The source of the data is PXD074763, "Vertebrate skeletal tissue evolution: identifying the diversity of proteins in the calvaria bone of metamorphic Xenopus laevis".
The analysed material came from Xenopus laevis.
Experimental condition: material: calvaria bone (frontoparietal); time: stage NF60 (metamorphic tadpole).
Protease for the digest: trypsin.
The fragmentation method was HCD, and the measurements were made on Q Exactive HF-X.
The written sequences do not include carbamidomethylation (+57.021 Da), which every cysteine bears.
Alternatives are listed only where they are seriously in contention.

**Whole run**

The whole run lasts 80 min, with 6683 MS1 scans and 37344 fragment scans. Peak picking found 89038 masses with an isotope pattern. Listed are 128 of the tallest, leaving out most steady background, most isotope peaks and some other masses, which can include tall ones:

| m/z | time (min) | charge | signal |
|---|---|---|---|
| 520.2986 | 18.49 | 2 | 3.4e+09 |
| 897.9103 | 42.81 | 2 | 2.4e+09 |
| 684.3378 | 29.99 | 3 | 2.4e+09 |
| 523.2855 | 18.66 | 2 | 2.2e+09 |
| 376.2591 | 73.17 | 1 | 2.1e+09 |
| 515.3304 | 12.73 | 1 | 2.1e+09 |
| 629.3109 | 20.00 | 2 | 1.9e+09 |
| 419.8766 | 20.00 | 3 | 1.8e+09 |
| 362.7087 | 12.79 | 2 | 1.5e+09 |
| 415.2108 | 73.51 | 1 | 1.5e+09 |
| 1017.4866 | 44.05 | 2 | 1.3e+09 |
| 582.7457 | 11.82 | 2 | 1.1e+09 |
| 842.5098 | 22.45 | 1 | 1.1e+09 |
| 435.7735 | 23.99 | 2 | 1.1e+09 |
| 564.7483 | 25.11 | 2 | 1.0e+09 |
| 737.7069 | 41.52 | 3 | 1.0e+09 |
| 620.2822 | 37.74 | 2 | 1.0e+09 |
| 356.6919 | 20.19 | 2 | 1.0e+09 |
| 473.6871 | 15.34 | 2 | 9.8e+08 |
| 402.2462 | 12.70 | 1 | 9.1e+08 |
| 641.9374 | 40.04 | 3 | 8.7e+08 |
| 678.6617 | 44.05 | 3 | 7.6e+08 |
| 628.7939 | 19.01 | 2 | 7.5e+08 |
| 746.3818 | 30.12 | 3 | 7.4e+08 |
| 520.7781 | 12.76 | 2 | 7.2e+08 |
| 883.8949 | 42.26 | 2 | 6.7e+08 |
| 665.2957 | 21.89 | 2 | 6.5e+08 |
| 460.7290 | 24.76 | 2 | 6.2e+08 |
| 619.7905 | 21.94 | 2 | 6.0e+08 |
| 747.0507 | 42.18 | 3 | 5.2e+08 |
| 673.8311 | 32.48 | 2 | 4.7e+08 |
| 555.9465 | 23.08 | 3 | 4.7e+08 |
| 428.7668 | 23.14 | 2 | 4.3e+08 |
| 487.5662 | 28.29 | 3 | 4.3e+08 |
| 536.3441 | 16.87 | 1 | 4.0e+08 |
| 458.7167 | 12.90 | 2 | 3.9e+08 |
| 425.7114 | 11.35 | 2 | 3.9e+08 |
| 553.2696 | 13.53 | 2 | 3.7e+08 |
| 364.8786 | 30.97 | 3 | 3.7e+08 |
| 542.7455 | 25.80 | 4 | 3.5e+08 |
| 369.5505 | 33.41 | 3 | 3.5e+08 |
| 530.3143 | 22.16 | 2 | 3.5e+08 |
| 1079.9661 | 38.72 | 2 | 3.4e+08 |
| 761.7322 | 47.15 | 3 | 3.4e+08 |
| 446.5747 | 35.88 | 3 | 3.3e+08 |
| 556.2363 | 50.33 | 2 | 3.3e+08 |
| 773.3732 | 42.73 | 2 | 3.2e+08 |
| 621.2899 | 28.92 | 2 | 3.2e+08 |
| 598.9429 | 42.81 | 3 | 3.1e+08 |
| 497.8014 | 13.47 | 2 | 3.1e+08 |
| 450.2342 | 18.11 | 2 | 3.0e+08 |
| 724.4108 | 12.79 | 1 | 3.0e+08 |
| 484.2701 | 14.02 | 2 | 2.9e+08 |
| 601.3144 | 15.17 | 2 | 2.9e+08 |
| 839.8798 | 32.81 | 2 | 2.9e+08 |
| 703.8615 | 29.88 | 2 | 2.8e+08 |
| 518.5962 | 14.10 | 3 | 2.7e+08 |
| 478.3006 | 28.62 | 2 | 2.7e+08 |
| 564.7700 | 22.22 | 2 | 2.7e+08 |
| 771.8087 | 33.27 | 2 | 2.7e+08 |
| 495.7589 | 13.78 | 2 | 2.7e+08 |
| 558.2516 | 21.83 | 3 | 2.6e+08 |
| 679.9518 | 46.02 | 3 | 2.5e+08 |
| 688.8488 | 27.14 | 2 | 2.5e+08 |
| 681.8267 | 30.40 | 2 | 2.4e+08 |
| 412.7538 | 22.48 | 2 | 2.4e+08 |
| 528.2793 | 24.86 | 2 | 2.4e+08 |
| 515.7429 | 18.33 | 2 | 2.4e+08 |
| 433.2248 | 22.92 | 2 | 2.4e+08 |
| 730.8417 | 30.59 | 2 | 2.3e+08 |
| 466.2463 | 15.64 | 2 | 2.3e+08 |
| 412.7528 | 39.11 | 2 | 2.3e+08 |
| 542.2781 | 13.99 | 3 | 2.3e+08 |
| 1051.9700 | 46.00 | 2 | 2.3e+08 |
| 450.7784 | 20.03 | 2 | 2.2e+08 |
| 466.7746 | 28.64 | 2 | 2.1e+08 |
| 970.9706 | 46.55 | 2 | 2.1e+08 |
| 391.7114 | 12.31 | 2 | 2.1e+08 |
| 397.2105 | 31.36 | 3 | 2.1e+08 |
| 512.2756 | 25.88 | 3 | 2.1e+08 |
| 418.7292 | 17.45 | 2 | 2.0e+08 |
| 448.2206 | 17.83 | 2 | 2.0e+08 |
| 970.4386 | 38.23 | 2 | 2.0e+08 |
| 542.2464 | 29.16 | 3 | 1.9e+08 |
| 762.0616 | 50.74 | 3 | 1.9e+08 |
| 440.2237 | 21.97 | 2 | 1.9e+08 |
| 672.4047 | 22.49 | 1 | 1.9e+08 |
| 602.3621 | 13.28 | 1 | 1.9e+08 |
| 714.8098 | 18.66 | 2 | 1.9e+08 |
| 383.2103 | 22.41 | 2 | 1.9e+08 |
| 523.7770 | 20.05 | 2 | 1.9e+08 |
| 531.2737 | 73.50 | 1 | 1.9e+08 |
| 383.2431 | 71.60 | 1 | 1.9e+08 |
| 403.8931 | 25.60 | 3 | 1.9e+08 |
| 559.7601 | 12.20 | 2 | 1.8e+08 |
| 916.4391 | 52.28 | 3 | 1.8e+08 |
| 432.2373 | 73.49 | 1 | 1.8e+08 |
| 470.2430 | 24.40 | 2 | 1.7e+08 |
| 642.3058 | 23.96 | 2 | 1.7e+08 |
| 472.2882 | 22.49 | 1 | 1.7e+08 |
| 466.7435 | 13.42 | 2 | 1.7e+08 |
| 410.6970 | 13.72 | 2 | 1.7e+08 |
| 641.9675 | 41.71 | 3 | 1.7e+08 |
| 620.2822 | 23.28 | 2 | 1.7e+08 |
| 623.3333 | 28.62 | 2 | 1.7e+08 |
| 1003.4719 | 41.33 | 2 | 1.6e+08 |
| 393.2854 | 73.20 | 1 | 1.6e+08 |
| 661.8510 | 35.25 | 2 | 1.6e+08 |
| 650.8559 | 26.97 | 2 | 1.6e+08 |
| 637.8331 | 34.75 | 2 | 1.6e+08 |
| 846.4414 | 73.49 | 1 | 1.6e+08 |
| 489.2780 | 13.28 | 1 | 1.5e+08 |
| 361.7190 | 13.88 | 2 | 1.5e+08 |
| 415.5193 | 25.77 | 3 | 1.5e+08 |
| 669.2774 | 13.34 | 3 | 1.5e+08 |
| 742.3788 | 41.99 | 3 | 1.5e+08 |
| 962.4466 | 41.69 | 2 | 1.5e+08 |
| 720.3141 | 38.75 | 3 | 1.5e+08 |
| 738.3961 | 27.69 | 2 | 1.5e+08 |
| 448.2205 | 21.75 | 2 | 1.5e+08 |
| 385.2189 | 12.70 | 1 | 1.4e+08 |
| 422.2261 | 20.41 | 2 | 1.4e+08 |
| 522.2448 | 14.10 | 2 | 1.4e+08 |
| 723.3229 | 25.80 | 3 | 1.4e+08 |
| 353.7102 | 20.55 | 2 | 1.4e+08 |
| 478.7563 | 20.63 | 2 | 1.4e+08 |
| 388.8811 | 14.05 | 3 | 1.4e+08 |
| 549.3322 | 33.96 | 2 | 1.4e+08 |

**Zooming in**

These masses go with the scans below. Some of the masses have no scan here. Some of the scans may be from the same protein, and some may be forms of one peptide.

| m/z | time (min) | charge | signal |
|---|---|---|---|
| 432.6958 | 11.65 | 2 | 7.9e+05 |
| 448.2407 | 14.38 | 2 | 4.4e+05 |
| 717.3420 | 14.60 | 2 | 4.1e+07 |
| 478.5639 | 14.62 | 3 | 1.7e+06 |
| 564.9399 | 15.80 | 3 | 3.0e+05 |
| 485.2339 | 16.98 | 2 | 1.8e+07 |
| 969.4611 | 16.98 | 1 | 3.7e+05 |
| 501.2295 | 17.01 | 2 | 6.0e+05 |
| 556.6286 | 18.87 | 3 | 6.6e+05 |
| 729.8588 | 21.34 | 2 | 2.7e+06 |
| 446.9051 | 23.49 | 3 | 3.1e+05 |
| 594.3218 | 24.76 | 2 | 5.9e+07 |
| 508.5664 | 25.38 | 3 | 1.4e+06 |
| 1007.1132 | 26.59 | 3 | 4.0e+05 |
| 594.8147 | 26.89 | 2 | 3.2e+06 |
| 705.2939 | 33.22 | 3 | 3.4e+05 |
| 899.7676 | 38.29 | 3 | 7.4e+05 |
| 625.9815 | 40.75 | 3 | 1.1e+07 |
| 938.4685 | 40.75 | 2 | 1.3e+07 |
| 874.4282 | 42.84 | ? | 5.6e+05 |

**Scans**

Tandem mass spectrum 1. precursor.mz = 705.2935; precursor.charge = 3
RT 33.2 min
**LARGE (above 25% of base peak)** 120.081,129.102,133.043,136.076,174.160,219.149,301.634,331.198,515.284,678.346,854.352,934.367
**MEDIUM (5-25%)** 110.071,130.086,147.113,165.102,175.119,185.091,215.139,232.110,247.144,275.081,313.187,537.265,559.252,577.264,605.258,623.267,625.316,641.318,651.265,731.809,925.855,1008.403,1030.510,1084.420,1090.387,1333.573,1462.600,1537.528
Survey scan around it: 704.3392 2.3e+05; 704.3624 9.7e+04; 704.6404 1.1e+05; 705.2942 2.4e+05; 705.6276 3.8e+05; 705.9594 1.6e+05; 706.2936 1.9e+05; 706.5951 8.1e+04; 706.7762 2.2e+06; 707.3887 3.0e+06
Fragment annotation: 147.11 is y1, 331.20 is y3, 515.28 is y5, 678.35 is y6, 577.26 is y10++, 1462.60 is y13, 731.81 is y13++, 854.35 is y15++, 934.37 is y16++, 247.14 is b2, 1090.39 is b9, 129.10 is y1-H2O, 130.09 is y1-NH3, 313.19 is y3-H2O, 925.86 is y16-NH3++, 219.15 is a2, 185.09 is int. PS, 275.08 is int. CN, 120.08 is Imm-F, 133.04 is Imm-C(cam), 136.08 is Imm-Y
Top candidate: VFCNMETGESCVYPSPSK with a sodium ion in place of a proton (+21.982 Da) (unlocalised)
Assignment confidence: 90%
Source protein: Collagen alpha-1(II) chain (col2a1b, Q7ZTM4)

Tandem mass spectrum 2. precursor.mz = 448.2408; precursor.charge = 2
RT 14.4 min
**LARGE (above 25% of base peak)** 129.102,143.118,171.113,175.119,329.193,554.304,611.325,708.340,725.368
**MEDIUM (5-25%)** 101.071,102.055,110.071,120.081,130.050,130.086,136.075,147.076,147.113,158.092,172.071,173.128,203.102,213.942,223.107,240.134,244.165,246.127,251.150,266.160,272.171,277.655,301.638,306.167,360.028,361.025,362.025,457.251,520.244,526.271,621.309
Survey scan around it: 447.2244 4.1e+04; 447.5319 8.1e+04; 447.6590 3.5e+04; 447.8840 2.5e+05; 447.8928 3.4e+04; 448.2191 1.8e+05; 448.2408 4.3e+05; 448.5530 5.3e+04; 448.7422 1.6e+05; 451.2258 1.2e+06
Fragment annotation: 175.12 is y1, 272.17 is y2, 329.19 is y3, 457.25 is y4, 554.30 is y5, 277.66 is y5++, 611.33 is y6, 306.17 is y6++, 725.37 is y7, 171.11 is b2, 158.09 is y1-NH3, 708.34 is y7-NH3, 143.12 is a2, 172.07 is int. NG, 101.07 is Imm-Q
Top candidate: GLNGPQGPR
Assignment confidence: 99%
Source protein: Collagen alpha-1(II) chain (col2a1b, Q7ZTM4)

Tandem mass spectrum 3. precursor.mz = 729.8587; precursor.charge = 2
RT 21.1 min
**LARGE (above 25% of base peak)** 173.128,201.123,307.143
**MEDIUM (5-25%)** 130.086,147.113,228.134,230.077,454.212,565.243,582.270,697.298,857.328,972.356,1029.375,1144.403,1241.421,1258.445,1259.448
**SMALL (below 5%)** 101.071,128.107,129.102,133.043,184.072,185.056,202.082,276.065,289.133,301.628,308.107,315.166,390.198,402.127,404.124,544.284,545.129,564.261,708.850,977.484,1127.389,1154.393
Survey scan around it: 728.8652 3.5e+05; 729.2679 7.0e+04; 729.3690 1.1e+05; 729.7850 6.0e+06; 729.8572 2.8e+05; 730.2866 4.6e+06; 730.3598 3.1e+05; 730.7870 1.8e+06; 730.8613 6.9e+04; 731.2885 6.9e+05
Fragment annotation: 544.28 is y6, 977.48 is y11, 101.07 is a2
Top candidate: GAQGPAGATGFP[Oxidation]GAAGR
Assignment confidence: 35%
Next best: FKNLGNSLMFCK (prob. 15%)
Source protein: Collagen alpha-1(II) chain (col2a1b, Q7ZTM4), if the peptide is right

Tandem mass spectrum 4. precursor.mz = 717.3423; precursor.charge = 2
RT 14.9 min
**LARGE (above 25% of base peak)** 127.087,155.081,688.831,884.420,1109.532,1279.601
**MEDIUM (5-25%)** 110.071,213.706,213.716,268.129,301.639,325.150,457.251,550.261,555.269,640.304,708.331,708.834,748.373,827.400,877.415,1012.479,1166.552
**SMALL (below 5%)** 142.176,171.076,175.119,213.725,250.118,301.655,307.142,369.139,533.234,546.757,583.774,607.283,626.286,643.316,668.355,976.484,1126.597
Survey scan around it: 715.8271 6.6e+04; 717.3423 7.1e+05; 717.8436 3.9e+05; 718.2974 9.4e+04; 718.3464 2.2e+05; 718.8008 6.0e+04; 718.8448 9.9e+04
Fragment annotation: 175.12 is y1, 457.25 is y4, 643.32 is y6, 827.40 is y8, 884.42 is y9, 1012.48 is y10, 1109.53 is y11, 555.27 is y11++, 1166.55 is y12, 1279.60 is y13, 640.30 is y13++, 688.83 is y14++, 155.08 is b2, 268.13 is b3, 325.15 is b4, 550.26 is b6, 607.28 is b7, 626.29 is y6-NH3, 546.76 is y11-NH3++, 250.12 is b3-H2O, 307.14 is b4-H2O, 533.23 is b6-NH3, 127.09 is a2, 708.33 is precursor-H2O++, 708.83 is precursor-NH3++, 171.08 is int. P[Oxidation]G
Top candidate: GPP[Oxidation]GPQGPSGEQGPR
Assignment confidence: 90%
Source protein: Collagen alpha-1(II) chain (col2a1b, Q7ZTM4)

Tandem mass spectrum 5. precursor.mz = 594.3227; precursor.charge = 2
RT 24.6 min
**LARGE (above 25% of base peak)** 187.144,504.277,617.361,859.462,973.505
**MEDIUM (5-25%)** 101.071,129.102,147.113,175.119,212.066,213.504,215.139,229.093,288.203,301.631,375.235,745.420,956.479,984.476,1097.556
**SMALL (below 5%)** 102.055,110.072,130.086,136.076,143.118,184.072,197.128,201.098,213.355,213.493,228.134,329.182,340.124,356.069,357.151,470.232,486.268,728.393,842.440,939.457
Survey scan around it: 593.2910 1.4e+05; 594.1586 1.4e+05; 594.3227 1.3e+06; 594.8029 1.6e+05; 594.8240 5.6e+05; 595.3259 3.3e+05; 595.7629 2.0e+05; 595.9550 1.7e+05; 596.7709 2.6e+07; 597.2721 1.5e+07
Fragment annotation: 175.12 is y1, 288.20 is y2, 375.24 is y3, 504.28 is y4, 617.36 is y5, 745.42 is y6, 859.46 is y7, 973.51 is y8, 215.14 is b2, 329.18 is b3, 486.27 is y4-H2O, 728.39 is y6-NH3, 842.44 is y7-NH3, 956.48 is y8-NH3, 197.13 is b2-H2O, 187.14 is a2, 201.10 is int. NN-CO, 228.13 is int. LN, 229.09 is int. NN, 357.15 is int. NNQ, 470.23 is int. LNNQ, 101.07 is Imm-Q, 102.06 is Imm-E
Top candidate: TLNNQIESIR
Assignment confidence: 99%
Source protein: Collagen alpha-1(II) chain (col2a1b, Q7ZTM4)

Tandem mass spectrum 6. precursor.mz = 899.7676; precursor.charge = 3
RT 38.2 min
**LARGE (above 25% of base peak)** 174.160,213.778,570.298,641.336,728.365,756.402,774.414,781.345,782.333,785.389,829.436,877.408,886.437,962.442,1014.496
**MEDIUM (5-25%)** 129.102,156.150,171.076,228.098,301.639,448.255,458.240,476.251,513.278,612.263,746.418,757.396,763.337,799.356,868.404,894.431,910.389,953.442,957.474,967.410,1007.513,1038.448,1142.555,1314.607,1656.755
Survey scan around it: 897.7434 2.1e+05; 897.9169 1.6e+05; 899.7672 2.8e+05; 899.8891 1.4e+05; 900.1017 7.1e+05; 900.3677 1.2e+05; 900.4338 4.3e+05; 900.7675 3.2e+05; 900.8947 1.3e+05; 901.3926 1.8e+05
Fragment annotation: 513.28 is y5, 570.30 is y6, 641.34 is y7, 728.37 is y8, 785.39 is y9, 886.44 is y10, 957.47 is y11, 1014.50 is y12, 1142.56 is y13, 1314.61 is y15, 1656.76 is y19, 877.41 is y20++, 962.44 is y22++, 476.25 is b5, 774.41 is b8, 868.40 is y20-H2O++, 953.44 is y22-H2O++, 458.24 is b5-H2O, 756.40 is b8-H2O, 448.26 is a5, 746.42 is a8, 171.08 is int. P[Oxidation]G
Top candidate: GFTGLQGLP[Oxidation]GPP[Oxidation]GTAGDQGATGSAGPSGPR
Assignment confidence: 40%
Source protein: Collagen alpha-1(II) chain (col2a1b, Q7ZTM4), if the peptide is right

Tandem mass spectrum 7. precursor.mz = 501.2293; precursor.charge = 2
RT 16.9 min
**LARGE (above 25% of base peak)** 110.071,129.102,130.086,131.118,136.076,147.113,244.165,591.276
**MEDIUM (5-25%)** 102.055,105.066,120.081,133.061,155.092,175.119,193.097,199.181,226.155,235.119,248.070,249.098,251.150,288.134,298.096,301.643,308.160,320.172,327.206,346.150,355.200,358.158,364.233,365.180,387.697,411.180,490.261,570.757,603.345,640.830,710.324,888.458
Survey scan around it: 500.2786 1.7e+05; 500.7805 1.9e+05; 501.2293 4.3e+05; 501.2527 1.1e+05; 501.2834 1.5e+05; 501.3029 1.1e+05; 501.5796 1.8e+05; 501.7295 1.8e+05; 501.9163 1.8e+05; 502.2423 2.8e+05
Fragment annotation: 147.11 is y1, 365.18 is y2, 591.28 is y4, 411.18 is b3, 129.10 is y1-H2O, 130.09 is y1-NH3, 710.32 is y5-H2O, 102.06 is Imm-E, 110.07 is Imm-H
Top candidate: LCHPEW[Dioxidation]K
Assignment confidence: 90%
Source protein: Collagen alpha-1(II) chain (col2a1b, Q7ZTM4)

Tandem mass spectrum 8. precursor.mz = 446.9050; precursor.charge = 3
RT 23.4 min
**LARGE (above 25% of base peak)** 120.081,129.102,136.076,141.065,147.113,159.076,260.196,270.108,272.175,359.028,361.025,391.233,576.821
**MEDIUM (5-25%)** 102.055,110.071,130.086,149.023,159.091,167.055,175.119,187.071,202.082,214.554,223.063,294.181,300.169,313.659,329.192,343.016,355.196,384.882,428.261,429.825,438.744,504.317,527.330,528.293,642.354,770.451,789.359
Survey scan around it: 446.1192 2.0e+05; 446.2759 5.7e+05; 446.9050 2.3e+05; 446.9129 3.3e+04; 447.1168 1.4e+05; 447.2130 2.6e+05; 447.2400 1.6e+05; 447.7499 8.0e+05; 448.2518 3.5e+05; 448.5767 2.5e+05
Fragment annotation: 175.12 is y1, 329.19 is y3, 428.26 is y4, 527.33 is y5, 642.35 is y6, 770.45 is y7, 528.29 is y10++, 576.82 is y11++, 384.88 is y11+++, 187.07 is b2, 159.08 is a2, 270.11 is int. PGD, 102.06 is Imm-E
Top candidate: GEPGDIKDVVGPR
Assignment confidence: 99%
Source protein: Collagen alpha-1(II) chain (col2a1b, Q7ZTM4)

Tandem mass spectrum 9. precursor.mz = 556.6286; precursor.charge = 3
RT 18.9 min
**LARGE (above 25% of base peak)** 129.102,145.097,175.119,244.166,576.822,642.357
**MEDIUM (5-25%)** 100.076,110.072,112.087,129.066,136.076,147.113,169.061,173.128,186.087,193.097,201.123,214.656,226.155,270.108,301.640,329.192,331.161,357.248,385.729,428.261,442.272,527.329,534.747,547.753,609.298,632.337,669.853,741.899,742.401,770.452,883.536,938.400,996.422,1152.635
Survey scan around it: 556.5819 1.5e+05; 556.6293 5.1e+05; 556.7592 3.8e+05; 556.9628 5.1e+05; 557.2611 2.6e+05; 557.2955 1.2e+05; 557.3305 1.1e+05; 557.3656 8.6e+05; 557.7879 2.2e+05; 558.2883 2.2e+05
Fragment annotation: no ion series assigned
Top candidate: unassigned

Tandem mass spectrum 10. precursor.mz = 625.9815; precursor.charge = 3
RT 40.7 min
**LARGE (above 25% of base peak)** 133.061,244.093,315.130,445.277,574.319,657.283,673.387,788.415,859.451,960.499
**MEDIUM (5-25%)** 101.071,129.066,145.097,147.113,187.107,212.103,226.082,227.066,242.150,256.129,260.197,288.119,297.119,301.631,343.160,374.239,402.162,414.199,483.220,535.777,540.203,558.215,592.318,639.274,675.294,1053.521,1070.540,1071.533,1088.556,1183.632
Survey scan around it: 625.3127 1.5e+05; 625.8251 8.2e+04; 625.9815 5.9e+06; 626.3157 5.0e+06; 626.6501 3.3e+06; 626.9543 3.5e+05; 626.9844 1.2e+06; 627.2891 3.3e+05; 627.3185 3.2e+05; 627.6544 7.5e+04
Fragment annotation: 147.11 is y1, 260.20 is y2, 374.24 is y3, 445.28 is y4, 574.32 is y5, 673.39 is y6, 788.42 is y7, 859.45 is y8, 960.50 is y9, 1088.56 is y10, 244.09 is b2, 315.13 is b3, 402.16 is b4, 675.29 is b7, 1070.54 is y10-H2O, 1071.53 is y10-NH3, 535.78 is y10-H2O++, 1183.63 is y11-H2O, 592.32 is y11-H2O++, 226.08 is b2-H2O, 227.07 is b2-NH3, 297.12 is b3-H2O, 558.22 is b6-H2O, 657.28 is b7-H2O, 187.11 is int. SV, 242.15 is int. LQ, 288.12 is int. TAD, 414.20 is int. VEAN, 101.07 is Imm-Q
Top candidate: DQASSSVLQTADVEANLK
Assignment confidence: 99%
Source protein: Collagen alpha-1(II) chain (col2a1b, Q7ZTM4)

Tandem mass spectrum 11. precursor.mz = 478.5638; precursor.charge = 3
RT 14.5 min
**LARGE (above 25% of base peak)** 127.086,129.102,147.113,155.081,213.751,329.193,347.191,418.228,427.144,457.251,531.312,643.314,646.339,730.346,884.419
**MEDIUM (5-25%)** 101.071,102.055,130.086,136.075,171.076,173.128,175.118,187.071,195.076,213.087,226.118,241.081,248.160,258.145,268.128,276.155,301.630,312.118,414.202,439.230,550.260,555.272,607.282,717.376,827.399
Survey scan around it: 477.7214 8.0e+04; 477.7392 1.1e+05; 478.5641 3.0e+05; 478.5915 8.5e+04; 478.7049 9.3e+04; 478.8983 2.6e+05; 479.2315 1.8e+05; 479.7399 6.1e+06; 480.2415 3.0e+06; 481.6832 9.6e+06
Same neutral mass as scan 4, in a different charge state and at about the same time. Recurring here: scan 4's b6, b7, y1, y4, y6, y8, y9 and y11++.
Fragment annotation: 175.12 is y1, 329.19 is y3, 457.25 is y4, 643.31 is y6, 730.35 is y7, 827.40 is y8, 414.20 is y8++, 884.42 is y9, 555.27 is y11++, 155.08 is b2, 268.13 is b3, 550.26 is b6, 607.28 is b7, 127.09 is a2, 171.08 is int. P[Oxidation]G, 187.07 is int. GE, 226.12 is int. PQ, 101.07 is Imm-Q, 102.06 is Imm-E
Top candidate: GPP[Oxidation]GPQGPSGEQGPR
Assignment confidence: 65%
Source protein: Collagen alpha-1(II) chain (col2a1b, Q7ZTM4), if the peptide is right

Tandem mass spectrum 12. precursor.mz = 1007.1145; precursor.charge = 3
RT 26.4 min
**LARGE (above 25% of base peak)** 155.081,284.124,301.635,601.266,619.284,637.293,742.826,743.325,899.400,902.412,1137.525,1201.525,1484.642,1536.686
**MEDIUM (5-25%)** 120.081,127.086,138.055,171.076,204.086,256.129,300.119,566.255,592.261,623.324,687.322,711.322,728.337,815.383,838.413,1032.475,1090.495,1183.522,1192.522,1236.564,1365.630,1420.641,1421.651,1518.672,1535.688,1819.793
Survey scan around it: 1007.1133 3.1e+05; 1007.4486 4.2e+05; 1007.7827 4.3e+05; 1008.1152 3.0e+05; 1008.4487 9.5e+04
Fragment annotation: 687.32 is y7, 815.38 is y9, 902.41 is y10, 1201.53 is y13, 601.27 is y13++, 1484.64 is y16, 742.83 is y16++, 155.08 is b2, 566.26 is b7, 637.29 is b8, 1032.48 is b12, 1236.56 is b14, 1421.65 is b16, 1535.69 is b17, 623.32 is y7-CH4SO, 838.41 is y10-CH4SO, 1137.53 is y13-CH4SO, 1183.52 is y13-H2O, 592.26 is y13-H2O++, 1420.64 is y16-CH4SO, 619.28 is b8-H2O, 1518.67 is b17-NH3, 127.09 is a2, 171.08 is int. P[Oxidation]G, 284.12 is int. PGE, 300.12 is int. GEP[Oxidation], 120.08 is Imm-F, 743.33 is y16++ isotope, 1536.69 is b17 isotope
Top candidate: GPP[Oxidation]GPSGAP[Oxidation]GPQGFQGNPGEP[Oxidation]GESGAGGPM[Oxidation]GPR
Assignment confidence: 30%
Source protein: Collagen alpha-1(II) chain (col2a1b, Q7ZTM4), if the peptide is right

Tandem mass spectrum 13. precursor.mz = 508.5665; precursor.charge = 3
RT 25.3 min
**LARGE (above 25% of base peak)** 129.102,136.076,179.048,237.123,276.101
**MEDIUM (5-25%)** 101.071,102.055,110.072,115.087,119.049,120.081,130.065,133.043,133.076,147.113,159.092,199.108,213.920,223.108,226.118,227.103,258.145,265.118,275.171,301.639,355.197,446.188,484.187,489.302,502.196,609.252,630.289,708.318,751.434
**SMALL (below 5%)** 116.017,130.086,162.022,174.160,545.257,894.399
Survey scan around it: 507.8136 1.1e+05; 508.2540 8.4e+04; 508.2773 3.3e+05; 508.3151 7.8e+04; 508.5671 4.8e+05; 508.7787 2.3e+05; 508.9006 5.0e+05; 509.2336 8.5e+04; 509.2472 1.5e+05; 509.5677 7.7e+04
Fragment annotation: 179.05 is y1, 276.10 is y2, 502.20 is y4, 630.29 is y5, 609.25 is b5, 708.32 is b6, 894.40 is b7, 484.19 is y4-H2O, 223.11 is a2, 199.11 is int. PE-CO, 227.10 is int. PE, 355.20 is int. KPE, 446.19 is int. SDKD, 102.06 is Imm-E, 133.04 is Imm-C(cam), 136.08 is Imm-Y, 159.09 is Imm-W
Top candidate: YSDKDVWKPEPC
Assignment confidence: 99%
Source protein: Collagen alpha-1(II) chain (col2a1b, Q7ZTM4)

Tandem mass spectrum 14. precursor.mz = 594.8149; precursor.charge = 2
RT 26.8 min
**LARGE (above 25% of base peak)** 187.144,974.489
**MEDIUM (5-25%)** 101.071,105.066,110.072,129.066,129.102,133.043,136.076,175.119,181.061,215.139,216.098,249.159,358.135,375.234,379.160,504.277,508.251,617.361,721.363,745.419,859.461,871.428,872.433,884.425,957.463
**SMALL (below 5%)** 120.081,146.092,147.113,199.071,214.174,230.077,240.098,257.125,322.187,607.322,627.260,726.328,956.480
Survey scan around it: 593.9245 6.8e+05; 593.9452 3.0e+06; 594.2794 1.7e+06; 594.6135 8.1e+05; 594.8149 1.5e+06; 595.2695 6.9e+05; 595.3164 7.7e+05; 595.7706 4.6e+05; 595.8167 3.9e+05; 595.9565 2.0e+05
Compared with scan 5, this peptide measures about 0.98 Da heavier. Shared peaks include scan 5's b2, y1, y3, y4, y5, y6 and y7. Shifted by that mass: scan 5's y8 to 974.49.
Fragment annotation: 175.12 is y1, 375.23 is y3, 504.28 is y4, 617.36 is y5, 745.42 is y6, 859.46 is y7, 974.49 is y8, 215.14 is b2, 956.48 is y8-H2O, 957.46 is y8-NH3, 187.14 is a2, 230.08 is int. N[Deamidated]N, 358.14 is int. N[Deamidated]NQ, 101.07 is Imm-Q
Top candidate: TLN[Deamidated]NQIESIR
Assignment confidence: 98%
Source protein: Collagen alpha-1(II) chain (col2a1b, Q7ZTM4)

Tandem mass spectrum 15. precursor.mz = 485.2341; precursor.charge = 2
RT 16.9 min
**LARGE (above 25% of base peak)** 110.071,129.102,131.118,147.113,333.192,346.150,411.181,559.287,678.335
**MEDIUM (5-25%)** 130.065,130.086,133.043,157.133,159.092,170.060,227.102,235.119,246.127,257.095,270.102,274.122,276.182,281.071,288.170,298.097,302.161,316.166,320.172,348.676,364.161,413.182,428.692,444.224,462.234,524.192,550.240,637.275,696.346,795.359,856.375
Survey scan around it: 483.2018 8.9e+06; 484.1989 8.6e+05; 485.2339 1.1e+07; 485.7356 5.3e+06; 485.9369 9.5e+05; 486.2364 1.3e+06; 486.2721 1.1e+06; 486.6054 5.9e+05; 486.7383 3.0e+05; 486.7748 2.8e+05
Relative to scan 7, the neutral mass is about 31.99 Da lighter. Recurring here: that scan's b3 and y1. Moved by the same mass: that scan's y2 to 333.19, y4 to 559.29.
Fragment annotation: 147.11 is y1, 333.19 is y2, 462.23 is y3, 559.29 is y4, 696.35 is y5, 348.68 is y5++, 856.38 is y6, 428.69 is y6++, 274.12 is b2, 411.18 is b3, 637.28 is b5, 129.10 is y1-H2O, 130.09 is y1-NH3, 316.17 is y2-NH3, 444.22 is y3-H2O, 678.34 is y5-H2O, 246.13 is a2, 227.10 is int. PE, 235.12 is int. HP, 270.10 is int. CH-CO, 298.10 is int. CH, 346.15 is int. HPE-H2O, 364.16 is int. HPE, 413.18 is int. PEW, 524.19 is int. CHPE, 550.24 is int. HPEW, 110.07 is Imm-H, 133.04 is Imm-C(cam), 159.09 is Imm-W
Top candidate: LCHPEWK
Assignment confidence: 99%
Source protein: Collagen alpha-1(II) chain (col2a1b, Q7ZTM4)

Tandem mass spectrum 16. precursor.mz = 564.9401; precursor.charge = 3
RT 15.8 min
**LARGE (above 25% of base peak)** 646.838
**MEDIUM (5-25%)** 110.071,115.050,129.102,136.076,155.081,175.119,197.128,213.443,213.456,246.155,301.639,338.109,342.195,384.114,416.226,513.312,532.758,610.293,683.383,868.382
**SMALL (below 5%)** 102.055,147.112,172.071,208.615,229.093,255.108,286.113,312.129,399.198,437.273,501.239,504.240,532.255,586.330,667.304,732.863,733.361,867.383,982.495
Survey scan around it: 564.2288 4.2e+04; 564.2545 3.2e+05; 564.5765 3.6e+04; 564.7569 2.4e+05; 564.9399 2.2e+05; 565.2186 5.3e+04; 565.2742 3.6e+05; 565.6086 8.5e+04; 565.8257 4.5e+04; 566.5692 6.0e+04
Fragment annotation: 175.12 is y1, 246.16 is y2, 416.23 is y4, 208.62 is y4++, 586.33 is y6, 683.38 is y7, 342.20 is y7++, 982.50 is y10, 646.84 is y13++, 732.86 is y15++, 115.05 is b2, 229.09 is b3, 286.11 is b4, 399.20 is y4-NH3, 384.11 is b5-NH3, 155.08 is int. PG, 172.07 is int. GN, 610.29 is int. PGRP[Oxidation]GE, 102.06 is Imm-E, 733.36 is y15++ isotope
Top candidate: GGNGDPGRP[Oxidation]GEPGLP[Oxidation]GAR
Assignment confidence: 65%
Next best: GGNGDP[Oxidation]GRPGEPGLP[Oxidation]GAR (prob. 5%)
Source protein: Collagen alpha-1(II) chain (col2a1b, Q7ZTM4), if the peptide is right

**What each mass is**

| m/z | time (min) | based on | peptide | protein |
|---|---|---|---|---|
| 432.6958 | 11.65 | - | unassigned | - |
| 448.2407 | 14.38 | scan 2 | GLNGPQGPR | col2a1b |
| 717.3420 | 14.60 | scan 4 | GPP[Oxidation]GPQGPSGEQGPR | col2a1b |
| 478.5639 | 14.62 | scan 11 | GPP[Oxidation]GPQGPSGEQGPR (uncertain) | col2a1b, if the peptide is right |
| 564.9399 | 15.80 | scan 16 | GGNGDPGRP[Oxidation]GEPGLP[Oxidation]GAR (uncertain) | col2a1b, if the peptide is right |
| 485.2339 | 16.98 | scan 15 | LCHPEWK | col2a1b |
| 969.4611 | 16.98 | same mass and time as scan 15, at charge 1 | LCHPEWK | col2a1b |
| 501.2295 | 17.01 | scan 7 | LCHPEW[Dioxidation]K | col2a1b |
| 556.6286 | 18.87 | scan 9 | unassigned | - |
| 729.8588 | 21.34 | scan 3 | GAQGPAGATGFP[Oxidation]GAAGR (only a guess) | col2a1b, if the peptide is right |
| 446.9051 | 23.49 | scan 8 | GEPGDIKDVVGPR | col2a1b |
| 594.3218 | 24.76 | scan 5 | TLNNQIESIR | col2a1b |
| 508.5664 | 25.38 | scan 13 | YSDKDVWKPEPC | col2a1b |
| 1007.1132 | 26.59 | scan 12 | GPP[Oxidation]GPSGAP[Oxidation]GPQGFQGNPGEP[Oxidation]GESGAGGPM[Oxidation]GPR (only a guess) | col2a1b, if the peptide is right |
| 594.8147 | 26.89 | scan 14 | TLN[Deamidated]NQIESIR | col2a1b |
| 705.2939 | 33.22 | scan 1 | VFCNMETGESCVYPSPSK plus a sodium ion in place of a proton (+21.982 Da), site not determined | col2a1b |
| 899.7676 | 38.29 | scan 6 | GFTGLQGLP[Oxidation]GPP[Oxidation]GTAGDQGATGSAGPSGPR (only a guess) | col2a1b, if the peptide is right |
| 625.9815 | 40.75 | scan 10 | DQASSSVLQTADVEANLK | col2a1b |
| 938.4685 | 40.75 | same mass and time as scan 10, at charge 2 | DQASSSVLQTADVEANLK | col2a1b |
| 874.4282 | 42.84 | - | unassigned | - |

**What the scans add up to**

- Scans 1, 2, 4, 5, 7, 8, 10, 13, 14 and 15: 8 peptides of Collagen alpha-1(II) chain (col2a1b, Q7ZTM4). These scans cover residues 45-56, 112-139, 1112-1120, 1247-1274, 1292-1298 and 1317-1334 of its 1491 residues. Scans 3, 6, 11, 12 and 16 may belong here too.